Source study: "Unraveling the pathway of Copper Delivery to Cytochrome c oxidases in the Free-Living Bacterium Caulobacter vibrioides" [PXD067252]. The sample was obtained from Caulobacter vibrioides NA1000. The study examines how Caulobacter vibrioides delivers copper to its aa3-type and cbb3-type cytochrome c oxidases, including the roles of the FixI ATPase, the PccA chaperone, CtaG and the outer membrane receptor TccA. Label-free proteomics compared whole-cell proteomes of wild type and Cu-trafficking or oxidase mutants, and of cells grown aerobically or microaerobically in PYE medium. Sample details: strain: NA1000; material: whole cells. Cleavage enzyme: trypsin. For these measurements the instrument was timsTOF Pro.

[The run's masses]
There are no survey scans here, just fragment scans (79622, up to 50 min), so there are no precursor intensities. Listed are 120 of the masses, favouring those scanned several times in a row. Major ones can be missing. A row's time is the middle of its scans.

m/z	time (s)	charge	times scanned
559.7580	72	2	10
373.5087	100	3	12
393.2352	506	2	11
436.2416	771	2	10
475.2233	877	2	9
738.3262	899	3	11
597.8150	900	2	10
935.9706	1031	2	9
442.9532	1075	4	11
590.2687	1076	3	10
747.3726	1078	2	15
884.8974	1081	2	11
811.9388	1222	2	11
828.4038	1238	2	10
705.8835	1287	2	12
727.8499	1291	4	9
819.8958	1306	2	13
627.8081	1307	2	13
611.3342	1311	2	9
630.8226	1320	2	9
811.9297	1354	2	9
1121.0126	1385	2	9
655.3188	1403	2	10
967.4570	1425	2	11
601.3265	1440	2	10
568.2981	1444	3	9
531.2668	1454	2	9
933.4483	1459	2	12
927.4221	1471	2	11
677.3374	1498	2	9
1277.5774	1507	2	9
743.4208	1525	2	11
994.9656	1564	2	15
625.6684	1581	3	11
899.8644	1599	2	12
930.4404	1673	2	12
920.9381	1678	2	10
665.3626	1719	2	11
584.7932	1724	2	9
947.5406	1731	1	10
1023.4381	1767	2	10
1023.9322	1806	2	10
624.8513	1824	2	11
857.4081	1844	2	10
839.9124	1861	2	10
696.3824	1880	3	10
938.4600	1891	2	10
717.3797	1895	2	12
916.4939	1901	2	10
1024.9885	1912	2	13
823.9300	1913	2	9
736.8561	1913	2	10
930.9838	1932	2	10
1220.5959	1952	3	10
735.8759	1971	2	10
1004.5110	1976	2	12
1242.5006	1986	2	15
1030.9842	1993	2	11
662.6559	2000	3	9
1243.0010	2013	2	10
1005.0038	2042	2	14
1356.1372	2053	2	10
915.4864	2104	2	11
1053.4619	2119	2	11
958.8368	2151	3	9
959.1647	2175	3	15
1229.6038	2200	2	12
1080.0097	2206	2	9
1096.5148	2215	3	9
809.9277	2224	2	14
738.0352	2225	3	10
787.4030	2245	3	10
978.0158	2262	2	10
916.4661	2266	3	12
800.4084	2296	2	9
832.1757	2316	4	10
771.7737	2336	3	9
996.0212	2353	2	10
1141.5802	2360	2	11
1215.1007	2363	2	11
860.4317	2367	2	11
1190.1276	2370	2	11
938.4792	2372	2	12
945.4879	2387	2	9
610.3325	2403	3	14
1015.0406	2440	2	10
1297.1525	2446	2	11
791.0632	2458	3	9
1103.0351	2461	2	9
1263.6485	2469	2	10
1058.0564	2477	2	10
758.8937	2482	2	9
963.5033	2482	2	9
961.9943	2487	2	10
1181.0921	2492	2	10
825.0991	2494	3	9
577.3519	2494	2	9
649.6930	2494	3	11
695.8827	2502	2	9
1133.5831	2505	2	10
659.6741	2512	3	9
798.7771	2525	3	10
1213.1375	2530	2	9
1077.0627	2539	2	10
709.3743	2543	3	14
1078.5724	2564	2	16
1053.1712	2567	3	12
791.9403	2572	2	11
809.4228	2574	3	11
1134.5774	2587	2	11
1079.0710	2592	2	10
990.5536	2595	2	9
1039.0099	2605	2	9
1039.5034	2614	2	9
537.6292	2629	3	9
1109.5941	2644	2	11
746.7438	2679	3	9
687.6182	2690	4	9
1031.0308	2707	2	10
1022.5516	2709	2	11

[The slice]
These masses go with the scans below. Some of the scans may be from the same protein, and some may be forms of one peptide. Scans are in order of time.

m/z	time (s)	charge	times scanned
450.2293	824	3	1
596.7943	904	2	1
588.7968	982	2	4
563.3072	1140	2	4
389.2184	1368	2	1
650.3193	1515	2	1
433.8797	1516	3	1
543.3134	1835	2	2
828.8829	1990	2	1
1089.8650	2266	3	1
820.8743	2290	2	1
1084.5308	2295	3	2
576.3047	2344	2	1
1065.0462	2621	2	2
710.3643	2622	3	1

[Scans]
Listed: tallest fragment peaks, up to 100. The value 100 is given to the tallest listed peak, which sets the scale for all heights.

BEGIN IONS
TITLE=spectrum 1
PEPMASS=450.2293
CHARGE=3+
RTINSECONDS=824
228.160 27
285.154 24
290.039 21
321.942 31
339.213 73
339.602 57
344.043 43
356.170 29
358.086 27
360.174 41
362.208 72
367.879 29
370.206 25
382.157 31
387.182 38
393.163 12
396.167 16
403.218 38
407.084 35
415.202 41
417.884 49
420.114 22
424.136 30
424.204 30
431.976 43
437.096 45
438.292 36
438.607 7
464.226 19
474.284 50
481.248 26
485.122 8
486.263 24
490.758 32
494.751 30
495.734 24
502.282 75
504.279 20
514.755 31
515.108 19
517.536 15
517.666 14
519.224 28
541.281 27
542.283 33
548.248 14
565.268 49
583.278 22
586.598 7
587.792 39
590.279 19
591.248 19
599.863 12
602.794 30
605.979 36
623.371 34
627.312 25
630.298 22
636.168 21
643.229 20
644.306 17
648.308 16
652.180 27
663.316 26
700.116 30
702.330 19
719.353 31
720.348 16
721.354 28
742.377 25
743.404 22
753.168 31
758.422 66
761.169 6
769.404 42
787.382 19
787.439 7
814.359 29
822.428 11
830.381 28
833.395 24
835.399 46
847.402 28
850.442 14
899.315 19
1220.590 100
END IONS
Proposed sequence: RVM[+15.9949]VQGYHGTGK
Conf.: high
From: Cobaltochelatase subunit CobS (CCNA_03115, A0A0H3CCB1)
Labelled peaks: 339.213 b3-64; 360.174 y7^2+; 362.208 y4; 403.218 b3; 415.202 y8-18^2+; 424.204 y8^2+; 474.284 a4; 481.248 y5-18; 502.282 b4; 587.792 y11-18^2+; 644.306 y6-18; 702.330 y7-17; 719.353 y7; 830.381 y8-17; 833.395 b7-17; 847.402 y8

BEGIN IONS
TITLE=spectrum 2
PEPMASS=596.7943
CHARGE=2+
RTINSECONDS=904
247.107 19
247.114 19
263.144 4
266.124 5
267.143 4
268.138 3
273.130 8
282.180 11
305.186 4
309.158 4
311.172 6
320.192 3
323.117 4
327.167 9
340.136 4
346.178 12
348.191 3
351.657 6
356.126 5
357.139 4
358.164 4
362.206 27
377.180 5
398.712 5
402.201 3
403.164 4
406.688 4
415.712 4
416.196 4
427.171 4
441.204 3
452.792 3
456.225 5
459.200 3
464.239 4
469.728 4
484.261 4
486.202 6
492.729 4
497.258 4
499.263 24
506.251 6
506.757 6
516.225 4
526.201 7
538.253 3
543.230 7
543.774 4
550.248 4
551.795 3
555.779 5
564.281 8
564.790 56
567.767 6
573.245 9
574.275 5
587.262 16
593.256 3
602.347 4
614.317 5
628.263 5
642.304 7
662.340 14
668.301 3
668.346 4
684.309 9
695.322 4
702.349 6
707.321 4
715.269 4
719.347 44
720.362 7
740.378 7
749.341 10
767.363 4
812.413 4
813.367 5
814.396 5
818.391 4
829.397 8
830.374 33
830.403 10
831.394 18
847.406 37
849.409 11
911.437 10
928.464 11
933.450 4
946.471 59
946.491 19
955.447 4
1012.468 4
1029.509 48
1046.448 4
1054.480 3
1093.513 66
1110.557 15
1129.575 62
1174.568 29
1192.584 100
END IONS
Against scan 1, the neutral mass is about 156.09 Da lighter. The peaks in common include scan 1's y4, y7 and y8.
Proposed sequence: VM[+15.9949]VQGYHGTGK
Conf.: very high
From: Cobaltochelatase subunit CobS (CCNA_03115, A0A0H3CCB1)
Labelled peaks: 247.114 b2; 282.180 b3-64; 305.186 y3; 346.178 b3; 362.206 y4; 416.196 b7^2+; 456.225 b4-18; 459.200 internal YHGT; 499.263 y5; 538.253 y10-18^2+; 719.347 y7; 813.367 b7-18; 829.397 y8-18; 830.374 y8-17; 831.394 b7; 847.406 y8; 928.464 y9-18; 946.471 y9; 1029.509 y10-64; 1093.513 y10; 1192.584 precursor

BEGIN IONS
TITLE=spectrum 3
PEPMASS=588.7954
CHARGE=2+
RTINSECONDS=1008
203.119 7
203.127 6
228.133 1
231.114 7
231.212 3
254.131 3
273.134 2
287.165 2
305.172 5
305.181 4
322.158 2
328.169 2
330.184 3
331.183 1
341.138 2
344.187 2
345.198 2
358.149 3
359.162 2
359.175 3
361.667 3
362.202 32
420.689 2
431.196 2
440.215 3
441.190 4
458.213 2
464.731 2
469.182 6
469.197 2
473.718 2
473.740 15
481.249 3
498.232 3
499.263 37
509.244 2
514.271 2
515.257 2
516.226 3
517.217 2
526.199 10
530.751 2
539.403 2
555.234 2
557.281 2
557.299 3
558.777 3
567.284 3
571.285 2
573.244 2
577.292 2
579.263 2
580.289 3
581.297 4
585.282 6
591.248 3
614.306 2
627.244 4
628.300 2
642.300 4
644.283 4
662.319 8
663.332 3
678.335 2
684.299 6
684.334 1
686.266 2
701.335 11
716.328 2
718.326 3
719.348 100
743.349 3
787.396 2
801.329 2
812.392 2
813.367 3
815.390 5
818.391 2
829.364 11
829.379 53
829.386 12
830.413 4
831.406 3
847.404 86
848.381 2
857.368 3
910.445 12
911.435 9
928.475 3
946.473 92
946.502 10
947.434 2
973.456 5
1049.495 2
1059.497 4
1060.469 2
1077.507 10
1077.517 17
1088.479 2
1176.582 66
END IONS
Relative to scan 2, this peptide measures about 16.00 Da lighter. Shared peaks include scan 2's y3, y4, y5, y7, y8 and y9. Shifted by that mass: that scan's b2 to 231.114, b3 to 330.184, b7 to 815.390, y10 to 1077.517.
Proposed sequence: VMVQGYHGTGK
Conf.: very high
From: Cobaltochelatase subunit CobS (CCNA_03115, A0A0H3CCB1)
Labelled peaks: 203.119 a2; 228.133 internal VQ; 231.114 b2; 305.181 y3; 330.184 b3; 344.187 y4-18; 358.149 internal GYH; 359.175 internal MVQ; 362.202 y4; 464.731 y9-18^2+; 473.740 y9^2+; 481.249 y5-18; 498.232 b5-17; 499.263 y5; 515.257 b5; 530.751 y10-17^2+; 580.289 precursor-17^2+; 662.319 y6; 678.335 b6; 701.335 y7-18; 719.348 y7; 787.396 a7; 815.390 b7; 829.386 y8-18; 847.404 y8; 928.475 y9-18; 946.473 y9; 973.456 b9; 1059.497 y10-18; 1077.517 y10; 1176.582 precursor

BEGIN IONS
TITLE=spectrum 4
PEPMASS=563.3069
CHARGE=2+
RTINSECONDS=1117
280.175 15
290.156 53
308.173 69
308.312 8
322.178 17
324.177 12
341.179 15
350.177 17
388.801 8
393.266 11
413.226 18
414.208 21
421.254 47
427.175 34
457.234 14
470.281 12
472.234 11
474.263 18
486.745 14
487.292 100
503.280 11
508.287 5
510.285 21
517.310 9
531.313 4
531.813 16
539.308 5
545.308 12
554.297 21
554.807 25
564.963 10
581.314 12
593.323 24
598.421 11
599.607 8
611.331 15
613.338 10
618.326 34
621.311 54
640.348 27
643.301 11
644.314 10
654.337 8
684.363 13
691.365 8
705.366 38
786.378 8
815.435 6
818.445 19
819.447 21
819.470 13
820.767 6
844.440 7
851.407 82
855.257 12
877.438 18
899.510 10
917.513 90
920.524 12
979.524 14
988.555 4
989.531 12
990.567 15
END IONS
Proposed sequence: HAVISMPDKK
Conf.: very high
From: Acyl-acyl carrier protein synthetase (CCNA_01807, A0A0H3C7G6)
Labelled peaks: 280.175 a3; 290.156 b3-18; 308.173 b3; 421.254 b4; 487.292 y4; 508.287 b5; 554.297 precursor-18^2+; 618.326 y5; 621.311 b6-18; 705.366 y6; 818.445 y7; 851.407 b8; 899.510 y8-18; 917.513 y8; 988.555 y9

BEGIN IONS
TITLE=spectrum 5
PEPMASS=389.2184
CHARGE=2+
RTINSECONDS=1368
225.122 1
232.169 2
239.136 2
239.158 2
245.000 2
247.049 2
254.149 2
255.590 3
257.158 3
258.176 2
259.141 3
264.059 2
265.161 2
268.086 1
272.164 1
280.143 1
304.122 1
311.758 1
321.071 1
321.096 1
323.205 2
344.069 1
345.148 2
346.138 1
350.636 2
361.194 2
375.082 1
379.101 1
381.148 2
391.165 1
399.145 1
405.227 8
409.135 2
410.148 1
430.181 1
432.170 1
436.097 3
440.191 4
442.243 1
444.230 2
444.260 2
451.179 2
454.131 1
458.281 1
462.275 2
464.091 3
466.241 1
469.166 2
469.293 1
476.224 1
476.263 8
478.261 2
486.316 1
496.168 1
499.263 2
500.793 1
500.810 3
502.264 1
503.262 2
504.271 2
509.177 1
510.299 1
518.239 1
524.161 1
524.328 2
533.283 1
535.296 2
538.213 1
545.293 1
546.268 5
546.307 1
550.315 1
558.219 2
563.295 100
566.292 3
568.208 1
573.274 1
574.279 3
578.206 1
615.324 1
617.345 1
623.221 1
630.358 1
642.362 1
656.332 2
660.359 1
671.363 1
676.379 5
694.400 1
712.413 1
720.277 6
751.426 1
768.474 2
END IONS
Proposed sequence: TISAMVR
Conf.: high
From: Cobaltochelatase subunit CobS (CCNA_03115, A0A0H3CCB1)
Labelled peaks: 257.158 y2-17; 405.227 y3; 476.263 y4; 545.293 y5-18; 546.268 y5-17; 563.295 y5; 676.379 y6

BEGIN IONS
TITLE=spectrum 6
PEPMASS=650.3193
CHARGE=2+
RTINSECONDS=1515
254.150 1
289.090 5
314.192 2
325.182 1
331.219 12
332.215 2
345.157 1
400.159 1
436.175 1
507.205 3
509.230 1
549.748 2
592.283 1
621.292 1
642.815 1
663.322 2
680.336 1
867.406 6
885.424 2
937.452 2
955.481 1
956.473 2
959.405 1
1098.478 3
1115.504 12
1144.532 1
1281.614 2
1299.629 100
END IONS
Proposed sequence: AIC[+57.0215]AGFAYDRR
Conf.: high
From: Cobaltochelatase subunit CobS (CCNA_03115, A0A0H3CCB1)
Labelled peaks: 314.192 y2-17; 331.219 y2; 345.157 b3; 549.748 y9-17^2+; 592.283 y4-17; 663.322 y5-17; 680.336 y5; 867.406 y7-17; 937.452 y8-18; 955.481 y8; 1098.478 y9-17; 1115.504 y9; 1299.629 precursor

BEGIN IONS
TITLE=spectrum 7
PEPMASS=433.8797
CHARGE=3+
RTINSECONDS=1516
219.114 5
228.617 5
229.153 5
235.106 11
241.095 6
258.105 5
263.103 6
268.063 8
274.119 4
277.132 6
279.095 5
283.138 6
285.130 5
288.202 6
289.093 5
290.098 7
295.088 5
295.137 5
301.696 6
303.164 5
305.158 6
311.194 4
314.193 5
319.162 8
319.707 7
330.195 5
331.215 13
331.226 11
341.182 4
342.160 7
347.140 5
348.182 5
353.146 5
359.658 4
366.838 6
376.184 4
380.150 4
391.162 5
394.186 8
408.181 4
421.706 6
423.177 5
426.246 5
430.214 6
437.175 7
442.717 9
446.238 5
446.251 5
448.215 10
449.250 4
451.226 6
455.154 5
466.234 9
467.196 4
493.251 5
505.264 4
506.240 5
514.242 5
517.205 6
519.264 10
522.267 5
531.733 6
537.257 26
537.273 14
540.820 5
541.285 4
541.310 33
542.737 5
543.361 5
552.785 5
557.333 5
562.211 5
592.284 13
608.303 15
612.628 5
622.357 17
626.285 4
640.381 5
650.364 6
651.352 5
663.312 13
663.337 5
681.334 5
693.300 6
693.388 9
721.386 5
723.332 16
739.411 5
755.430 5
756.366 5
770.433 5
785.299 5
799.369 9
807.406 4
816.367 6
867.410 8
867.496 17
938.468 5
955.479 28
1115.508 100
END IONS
Same neutral mass as scan 6, in a different charge state and at about the same time. Recurring here: scan 6's y2, y8 and y9.
Proposed sequence: AIC[+57.0215]AGFAYDRR
Conf.: very high
From: Cobaltochelatase subunit CobS (CCNA_03115, A0A0H3CCB1)
Labelled peaks: 305.158 y4^2+; 314.193 y2-17; 319.162 y8^3+; 331.215 y2; 442.717 y7^2+; 446.251 y3; 506.240 internal AYDR; 592.284 y4-17; 663.312 y5-17; 867.410 y7-17; 955.479 y8; 1115.508 y9

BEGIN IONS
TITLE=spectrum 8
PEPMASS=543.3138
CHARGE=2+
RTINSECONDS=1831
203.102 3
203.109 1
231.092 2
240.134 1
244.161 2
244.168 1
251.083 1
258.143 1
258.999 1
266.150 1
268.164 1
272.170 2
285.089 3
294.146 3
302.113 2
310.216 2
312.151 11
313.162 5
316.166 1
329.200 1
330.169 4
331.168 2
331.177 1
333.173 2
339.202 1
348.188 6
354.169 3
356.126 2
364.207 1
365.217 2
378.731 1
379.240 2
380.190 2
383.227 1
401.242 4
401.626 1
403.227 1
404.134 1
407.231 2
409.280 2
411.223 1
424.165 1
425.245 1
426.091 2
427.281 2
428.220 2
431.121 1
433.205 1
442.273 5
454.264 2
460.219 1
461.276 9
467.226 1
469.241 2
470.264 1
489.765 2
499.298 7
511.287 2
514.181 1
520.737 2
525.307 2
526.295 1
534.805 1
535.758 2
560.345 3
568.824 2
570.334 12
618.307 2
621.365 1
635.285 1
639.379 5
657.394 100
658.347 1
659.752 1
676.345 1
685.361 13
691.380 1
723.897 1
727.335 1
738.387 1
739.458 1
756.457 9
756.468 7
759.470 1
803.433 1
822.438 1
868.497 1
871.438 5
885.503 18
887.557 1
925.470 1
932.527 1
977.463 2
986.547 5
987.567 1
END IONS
Proposed sequence: VTEVPVLGSGK
Conf.: very high
From: Acyl-acyl carrier protein synthetase (CCNA_01807, A0A0H3C7G6)
Labelled peaks: 240.134 internal LGS-18; 258.143 internal LGS; 310.216 internal PVL; 312.151 b3-18; 329.200 y7^2+; 330.169 b3; 348.188 y4; 378.731 y8^2+; 409.280 internal VPVL; 411.223 b4-18; 454.264 internal PVLGS; 461.276 y5; 511.287 internal PVLGSG; 526.295 b5; 534.805 precursor-17^2+; 560.345 y6; 639.379 y7-18; 657.394 y7; 756.457 y8; 885.503 y9; 986.547 y10

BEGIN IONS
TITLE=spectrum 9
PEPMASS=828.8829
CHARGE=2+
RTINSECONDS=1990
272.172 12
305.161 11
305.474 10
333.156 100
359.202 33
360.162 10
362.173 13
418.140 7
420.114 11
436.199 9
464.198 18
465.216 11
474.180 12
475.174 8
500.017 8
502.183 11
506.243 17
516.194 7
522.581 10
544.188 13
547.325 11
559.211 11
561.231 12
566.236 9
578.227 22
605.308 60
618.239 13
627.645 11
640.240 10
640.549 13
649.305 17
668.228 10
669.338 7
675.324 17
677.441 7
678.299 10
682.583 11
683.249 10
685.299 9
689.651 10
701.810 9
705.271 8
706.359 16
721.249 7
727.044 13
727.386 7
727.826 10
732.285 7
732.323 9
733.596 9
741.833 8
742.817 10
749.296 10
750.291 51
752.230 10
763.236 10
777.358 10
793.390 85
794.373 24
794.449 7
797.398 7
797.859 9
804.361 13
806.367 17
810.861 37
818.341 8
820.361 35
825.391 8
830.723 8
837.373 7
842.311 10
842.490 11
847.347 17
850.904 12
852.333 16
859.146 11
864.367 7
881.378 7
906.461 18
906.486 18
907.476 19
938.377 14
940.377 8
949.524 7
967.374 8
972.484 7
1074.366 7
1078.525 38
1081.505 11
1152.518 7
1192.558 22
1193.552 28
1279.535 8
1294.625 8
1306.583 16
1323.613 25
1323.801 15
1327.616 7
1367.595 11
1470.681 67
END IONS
Proposed sequence: NAFMNGDISTVM[+15.9949]SPR as its M+1 isotope
Conf.: very high
From: Cobaltochelatase subunit CobS (CCNA_03115, A0A0H3CCB1)
Labelled peaks: 272.172 y2; 305.161 a3; 333.156 b3; 359.202 y3; 418.140 internal MNGD; 464.198 b4; 506.243 y4; 605.308 y5; 618.239 b6-17; 706.359 y6; 732.285 b7-18; 750.291 b7; 793.390 y7; 906.461 y8; 1078.525 y10; 1192.558 y11; 1193.552 y11 13C; 1279.535 b12-18; 1306.583 y12-17; 1323.613 y12; 1470.681 y13

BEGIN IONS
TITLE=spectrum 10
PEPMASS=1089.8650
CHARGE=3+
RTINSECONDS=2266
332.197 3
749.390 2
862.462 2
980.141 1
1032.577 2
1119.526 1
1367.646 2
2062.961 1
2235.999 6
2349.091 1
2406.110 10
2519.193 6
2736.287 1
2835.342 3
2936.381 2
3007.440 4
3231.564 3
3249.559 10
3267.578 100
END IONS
Proposed sequence: LFATTNTIGLGDTTGLYHGTQQINQGQM[+15.9949]DR
Conf.: high
From: Cobaltochelatase subunit CobS (CCNA_03115, A0A0H3CCB1)
Labelled peaks: 332.197 b3; 749.390 b7; 862.462 b8; 1032.577 b10; 1367.646 y25^2+; 2235.999 y20; 2349.091 y21; 2406.110 y22; 2519.193 y23; 2835.342 y26; 2936.381 y27; 3007.440 y28; 3267.578 precursor

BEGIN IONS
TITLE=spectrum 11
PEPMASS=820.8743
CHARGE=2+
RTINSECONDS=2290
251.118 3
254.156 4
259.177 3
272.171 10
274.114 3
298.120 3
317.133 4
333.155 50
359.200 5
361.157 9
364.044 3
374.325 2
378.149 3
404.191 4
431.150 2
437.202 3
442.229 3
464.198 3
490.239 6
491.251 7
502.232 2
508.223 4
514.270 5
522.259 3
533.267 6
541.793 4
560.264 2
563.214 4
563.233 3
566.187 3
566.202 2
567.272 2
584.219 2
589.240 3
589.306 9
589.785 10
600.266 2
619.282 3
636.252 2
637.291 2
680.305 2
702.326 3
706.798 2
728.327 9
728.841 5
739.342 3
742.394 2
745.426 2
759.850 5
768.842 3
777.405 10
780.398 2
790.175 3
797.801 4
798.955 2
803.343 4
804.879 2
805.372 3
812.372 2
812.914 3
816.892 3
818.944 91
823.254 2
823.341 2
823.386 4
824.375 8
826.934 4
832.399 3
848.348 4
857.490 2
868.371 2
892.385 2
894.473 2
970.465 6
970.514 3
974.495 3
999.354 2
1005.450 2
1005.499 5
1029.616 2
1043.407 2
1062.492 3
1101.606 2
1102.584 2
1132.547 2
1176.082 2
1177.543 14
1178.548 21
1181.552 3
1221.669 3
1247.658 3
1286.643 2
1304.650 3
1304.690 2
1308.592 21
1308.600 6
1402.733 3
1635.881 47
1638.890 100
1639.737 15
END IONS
Proposed sequence: NAFMN[+0.9840]GDISTVMSPR
Conf.: very high
From: Cobaltochelatase subunit CobS (CCNA_03115, A0A0H3CCB1)
Labelled peaks: 272.171 y2; 333.155 b3; 359.200 y3; 464.198 b4; 490.239 y4; 589.306 y5; 636.252 b6; 728.327 y13^2+; 777.405 y7; 812.372 precursor-17^2+; 1005.499 y9; 1177.543 y11; 1178.548 y11 13C; 1308.592 y12

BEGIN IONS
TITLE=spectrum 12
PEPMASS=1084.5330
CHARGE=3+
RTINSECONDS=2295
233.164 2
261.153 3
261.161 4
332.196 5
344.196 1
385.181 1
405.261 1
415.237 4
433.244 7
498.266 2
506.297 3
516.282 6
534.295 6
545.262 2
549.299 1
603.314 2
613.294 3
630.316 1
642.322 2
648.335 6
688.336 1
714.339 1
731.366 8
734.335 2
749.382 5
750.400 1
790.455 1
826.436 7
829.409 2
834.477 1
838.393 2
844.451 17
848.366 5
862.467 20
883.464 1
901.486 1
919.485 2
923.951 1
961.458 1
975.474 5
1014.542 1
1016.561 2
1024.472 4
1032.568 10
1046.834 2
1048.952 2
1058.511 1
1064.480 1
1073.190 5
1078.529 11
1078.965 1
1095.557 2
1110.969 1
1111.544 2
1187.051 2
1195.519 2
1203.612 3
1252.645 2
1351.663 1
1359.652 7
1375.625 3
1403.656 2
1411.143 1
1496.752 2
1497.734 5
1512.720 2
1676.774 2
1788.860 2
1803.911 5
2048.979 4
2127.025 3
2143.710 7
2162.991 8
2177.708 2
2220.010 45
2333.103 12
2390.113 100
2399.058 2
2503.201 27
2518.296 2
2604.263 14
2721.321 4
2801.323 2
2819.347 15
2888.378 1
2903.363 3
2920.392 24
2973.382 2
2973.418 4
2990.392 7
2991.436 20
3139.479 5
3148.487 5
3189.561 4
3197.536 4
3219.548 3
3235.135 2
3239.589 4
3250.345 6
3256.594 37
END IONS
Relative to scan 10, the neutral mass is about 16.00 Da lighter. Recurring here: that scan's b3, b7, b8 and b10. Moved by the same mass, divided by the ion's charge: that scan's y20 to 2220.010, y21 to 2333.103, y22 to 2390.113, y23 to 2503.201, y25^2+ to 1359.652.
Proposed sequence: LFATTNTIGLGDTTGLYHGTQQINQGQMDR
Conf.: very high
From: Cobaltochelatase subunit CobS (CCNA_03115, A0A0H3CCB1)
Labelled peaks: 233.164 a2; 261.161 b2; 332.196 b3; 415.237 b4-18; 433.244 b4; 506.297 a5; 516.282 b5-18; 534.295 b5; 545.262 y9^2+; 630.316 b6-18; 648.335 b6; 688.336 y12^2+; 731.366 b7-18; 734.335 y6; 749.382 b7; 834.477 a8; 838.393 y14^2+; 844.451 b8-18; 848.366 y7; 862.467 b8; 901.486 b9-18; 919.485 b9; 961.458 y8; 1014.542 b10-18; 1024.472 y18^2+; 1032.568 b10; 1046.834 y29^3+; 1078.529 precursor-18^3+; 1187.051 y22-17^2+; 1359.652 y25^2+; 1375.625 y12; 1512.720 y13; 1788.860 y15; 2162.991 y19; 2220.010 y20; 2333.103 y21; 2390.113 y22; 2503.201 y23; 2518.296 b24; 2604.263 y24; 2801.323 y26-18; 2819.347 y26; 2903.363 y27-17; 2920.392 y27; 2973.418 y28-18; 2991.436 y28

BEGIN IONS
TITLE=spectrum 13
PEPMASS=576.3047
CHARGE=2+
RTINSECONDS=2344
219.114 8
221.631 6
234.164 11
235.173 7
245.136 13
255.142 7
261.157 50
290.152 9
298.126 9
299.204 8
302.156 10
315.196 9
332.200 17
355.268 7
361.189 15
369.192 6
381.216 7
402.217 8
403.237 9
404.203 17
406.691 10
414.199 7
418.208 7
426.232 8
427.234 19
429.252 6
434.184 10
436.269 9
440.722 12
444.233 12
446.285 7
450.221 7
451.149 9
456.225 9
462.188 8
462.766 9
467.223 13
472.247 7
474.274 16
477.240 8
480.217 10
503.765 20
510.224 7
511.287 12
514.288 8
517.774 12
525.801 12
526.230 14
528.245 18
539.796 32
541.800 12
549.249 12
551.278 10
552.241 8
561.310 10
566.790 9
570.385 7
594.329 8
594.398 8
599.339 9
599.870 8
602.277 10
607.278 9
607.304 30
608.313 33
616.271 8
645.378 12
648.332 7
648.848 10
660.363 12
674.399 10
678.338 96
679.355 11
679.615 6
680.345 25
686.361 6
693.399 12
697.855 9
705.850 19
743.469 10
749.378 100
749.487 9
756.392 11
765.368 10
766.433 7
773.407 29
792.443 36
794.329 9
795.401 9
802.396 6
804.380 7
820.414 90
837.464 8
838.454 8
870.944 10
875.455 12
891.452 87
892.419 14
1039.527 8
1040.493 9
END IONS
Proposed sequence: LFAAAAGMFPR
Conf.: very high
From: Acyl-acyl carrier protein synthetase (CCNA_01807, A0A0H3C7G6)
Labelled peaks: 255.142 y2-17; 261.157 b2; 290.152 internal FAA; 332.200 b3; 361.189 internal FAAA; 402.217 y3-17; 403.237 b4; 474.274 b5; 607.304 y5; 678.338 y6; 749.378 y7; 820.414 y8; 891.452 y9

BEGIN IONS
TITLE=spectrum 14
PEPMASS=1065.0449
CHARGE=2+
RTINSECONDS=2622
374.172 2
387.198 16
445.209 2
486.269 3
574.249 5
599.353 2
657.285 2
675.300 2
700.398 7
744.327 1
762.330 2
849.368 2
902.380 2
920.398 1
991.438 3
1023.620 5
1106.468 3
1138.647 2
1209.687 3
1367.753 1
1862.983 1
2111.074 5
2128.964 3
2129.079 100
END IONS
Proposed sequence: PEFAETSSAADPLITLVPDR
Conf.: very high
From: Cobaltochelatase subunit CobS (CCNA_03115, A0A0H3CCB1)
Labelled peaks: 374.172 b3; 387.198 y3; 445.209 b4; 486.269 y4; 574.249 b5; 599.353 y5; 657.285 b6-18; 675.300 b6; 700.398 y6; 744.327 b7-18; 762.330 b7; 849.368 b8; 920.398 b9; 991.438 b10; 1023.620 y9; 1106.468 b11; 1138.647 y10; 1209.687 y11; 1367.753 y13; 2129.079 precursor

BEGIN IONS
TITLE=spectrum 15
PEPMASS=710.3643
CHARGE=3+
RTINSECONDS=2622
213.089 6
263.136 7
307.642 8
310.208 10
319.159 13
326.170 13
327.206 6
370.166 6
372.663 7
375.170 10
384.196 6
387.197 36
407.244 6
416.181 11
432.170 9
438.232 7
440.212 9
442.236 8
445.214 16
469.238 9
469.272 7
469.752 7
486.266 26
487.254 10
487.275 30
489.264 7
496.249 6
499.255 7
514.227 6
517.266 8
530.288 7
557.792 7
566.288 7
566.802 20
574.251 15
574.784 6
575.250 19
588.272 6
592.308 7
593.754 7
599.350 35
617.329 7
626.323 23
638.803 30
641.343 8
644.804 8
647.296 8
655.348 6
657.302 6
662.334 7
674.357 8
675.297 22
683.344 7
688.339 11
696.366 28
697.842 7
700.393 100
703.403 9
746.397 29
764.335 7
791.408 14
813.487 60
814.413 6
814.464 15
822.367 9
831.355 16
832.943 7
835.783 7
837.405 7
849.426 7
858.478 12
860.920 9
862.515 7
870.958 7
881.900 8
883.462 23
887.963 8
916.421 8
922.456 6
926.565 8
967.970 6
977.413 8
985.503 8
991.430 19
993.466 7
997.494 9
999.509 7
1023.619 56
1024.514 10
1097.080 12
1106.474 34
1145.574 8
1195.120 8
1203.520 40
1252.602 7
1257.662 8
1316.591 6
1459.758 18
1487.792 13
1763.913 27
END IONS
Same neutral mass as scan 14, in a different charge state and at about the same time. Recurring here: that scan's b6, b10, b11, y3, y4, y5, y6 and y9.
Proposed sequence: PEFAETSSAADPLITLVPDR
Conf.: very high
From: Cobaltochelatase subunit CobS (CCNA_03115, A0A0H3CCB1)
Labelled peaks: 326.170 internal DPL; 370.166 y3-17; 387.197 y3; 407.244 y7^2+; 445.214 b4; 469.238 y4-17; 486.266 y4; 574.251 b5; 599.350 y5; 675.297 b6; 700.393 y6; 813.487 y7; 831.355 b8-18; 926.565 y8; 991.430 b10; 1023.619 y9; 1106.474 b11; 1203.520 b12; 1316.591 b13

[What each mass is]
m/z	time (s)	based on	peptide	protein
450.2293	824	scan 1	RVM[+15.9949]VQGYHGTGK	Cobaltochelatase subunit CobS (A0A0H3CCB1)
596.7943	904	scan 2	VM[+15.9949]VQGYHGTGK	Cobaltochelatase subunit CobS (A0A0H3CCB1)
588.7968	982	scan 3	VMVQGYHGTGK	Cobaltochelatase subunit CobS (A0A0H3CCB1)
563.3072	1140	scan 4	HAVISMPDKK	Acyl-acyl carrier protein synthetase (A0A0H3C7G6)
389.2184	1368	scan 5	TISAMVR	Cobaltochelatase subunit CobS (A0A0H3CCB1)
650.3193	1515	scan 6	AIC[+57.0215]AGFAYDRR	Cobaltochelatase subunit CobS (A0A0H3CCB1)
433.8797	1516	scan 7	AIC[+57.0215]AGFAYDRR	Cobaltochelatase subunit CobS (A0A0H3CCB1)
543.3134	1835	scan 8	VTEVPVLGSGK	Acyl-acyl carrier protein synthetase (A0A0H3C7G6)
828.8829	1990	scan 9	NAFMNGDISTVM[+15.9949]SPR as its M+1 isotope	Cobaltochelatase subunit CobS (A0A0H3CCB1)
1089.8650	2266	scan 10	LFATTNTIGLGDTTGLYHGTQQINQGQM[+15.9949]DR	Cobaltochelatase subunit CobS (A0A0H3CCB1)
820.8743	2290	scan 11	NAFMN[+0.9840]GDISTVMSPR	Cobaltochelatase subunit CobS (A0A0H3CCB1)
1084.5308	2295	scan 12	LFATTNTIGLGDTTGLYHGTQQINQGQMDR	Cobaltochelatase subunit CobS (A0A0H3CCB1)
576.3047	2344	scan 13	LFAAAAGMFPR	Acyl-acyl carrier protein synthetase (A0A0H3C7G6)
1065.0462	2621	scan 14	PEFAETSSAADPLITLVPDR	Cobaltochelatase subunit CobS (A0A0H3CCB1)
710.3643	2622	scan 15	PEFAETSSAADPLITLVPDR	Cobaltochelatase subunit CobS (A0A0H3CCB1)

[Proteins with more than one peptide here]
- Scans 1, 2, 3, 5, 6, 7, 9, 10, 11, 12, 14 and 15: 7 peptides of Cobaltochelatase subunit CobS (CCNA_03115, A0A0H3CCB1). These scans cover residues 2-21, 63-84, 188-217, 251-257 and 264-278 of its 336 residues.
- Scans 4, 8 and 13: 3 peptides of Acyl-acyl carrier protein synthetase (CCNA_01807, A0A0H3C7G6). These scans cover residues 155-165, 441-450 and 490-500 of its 517 residues.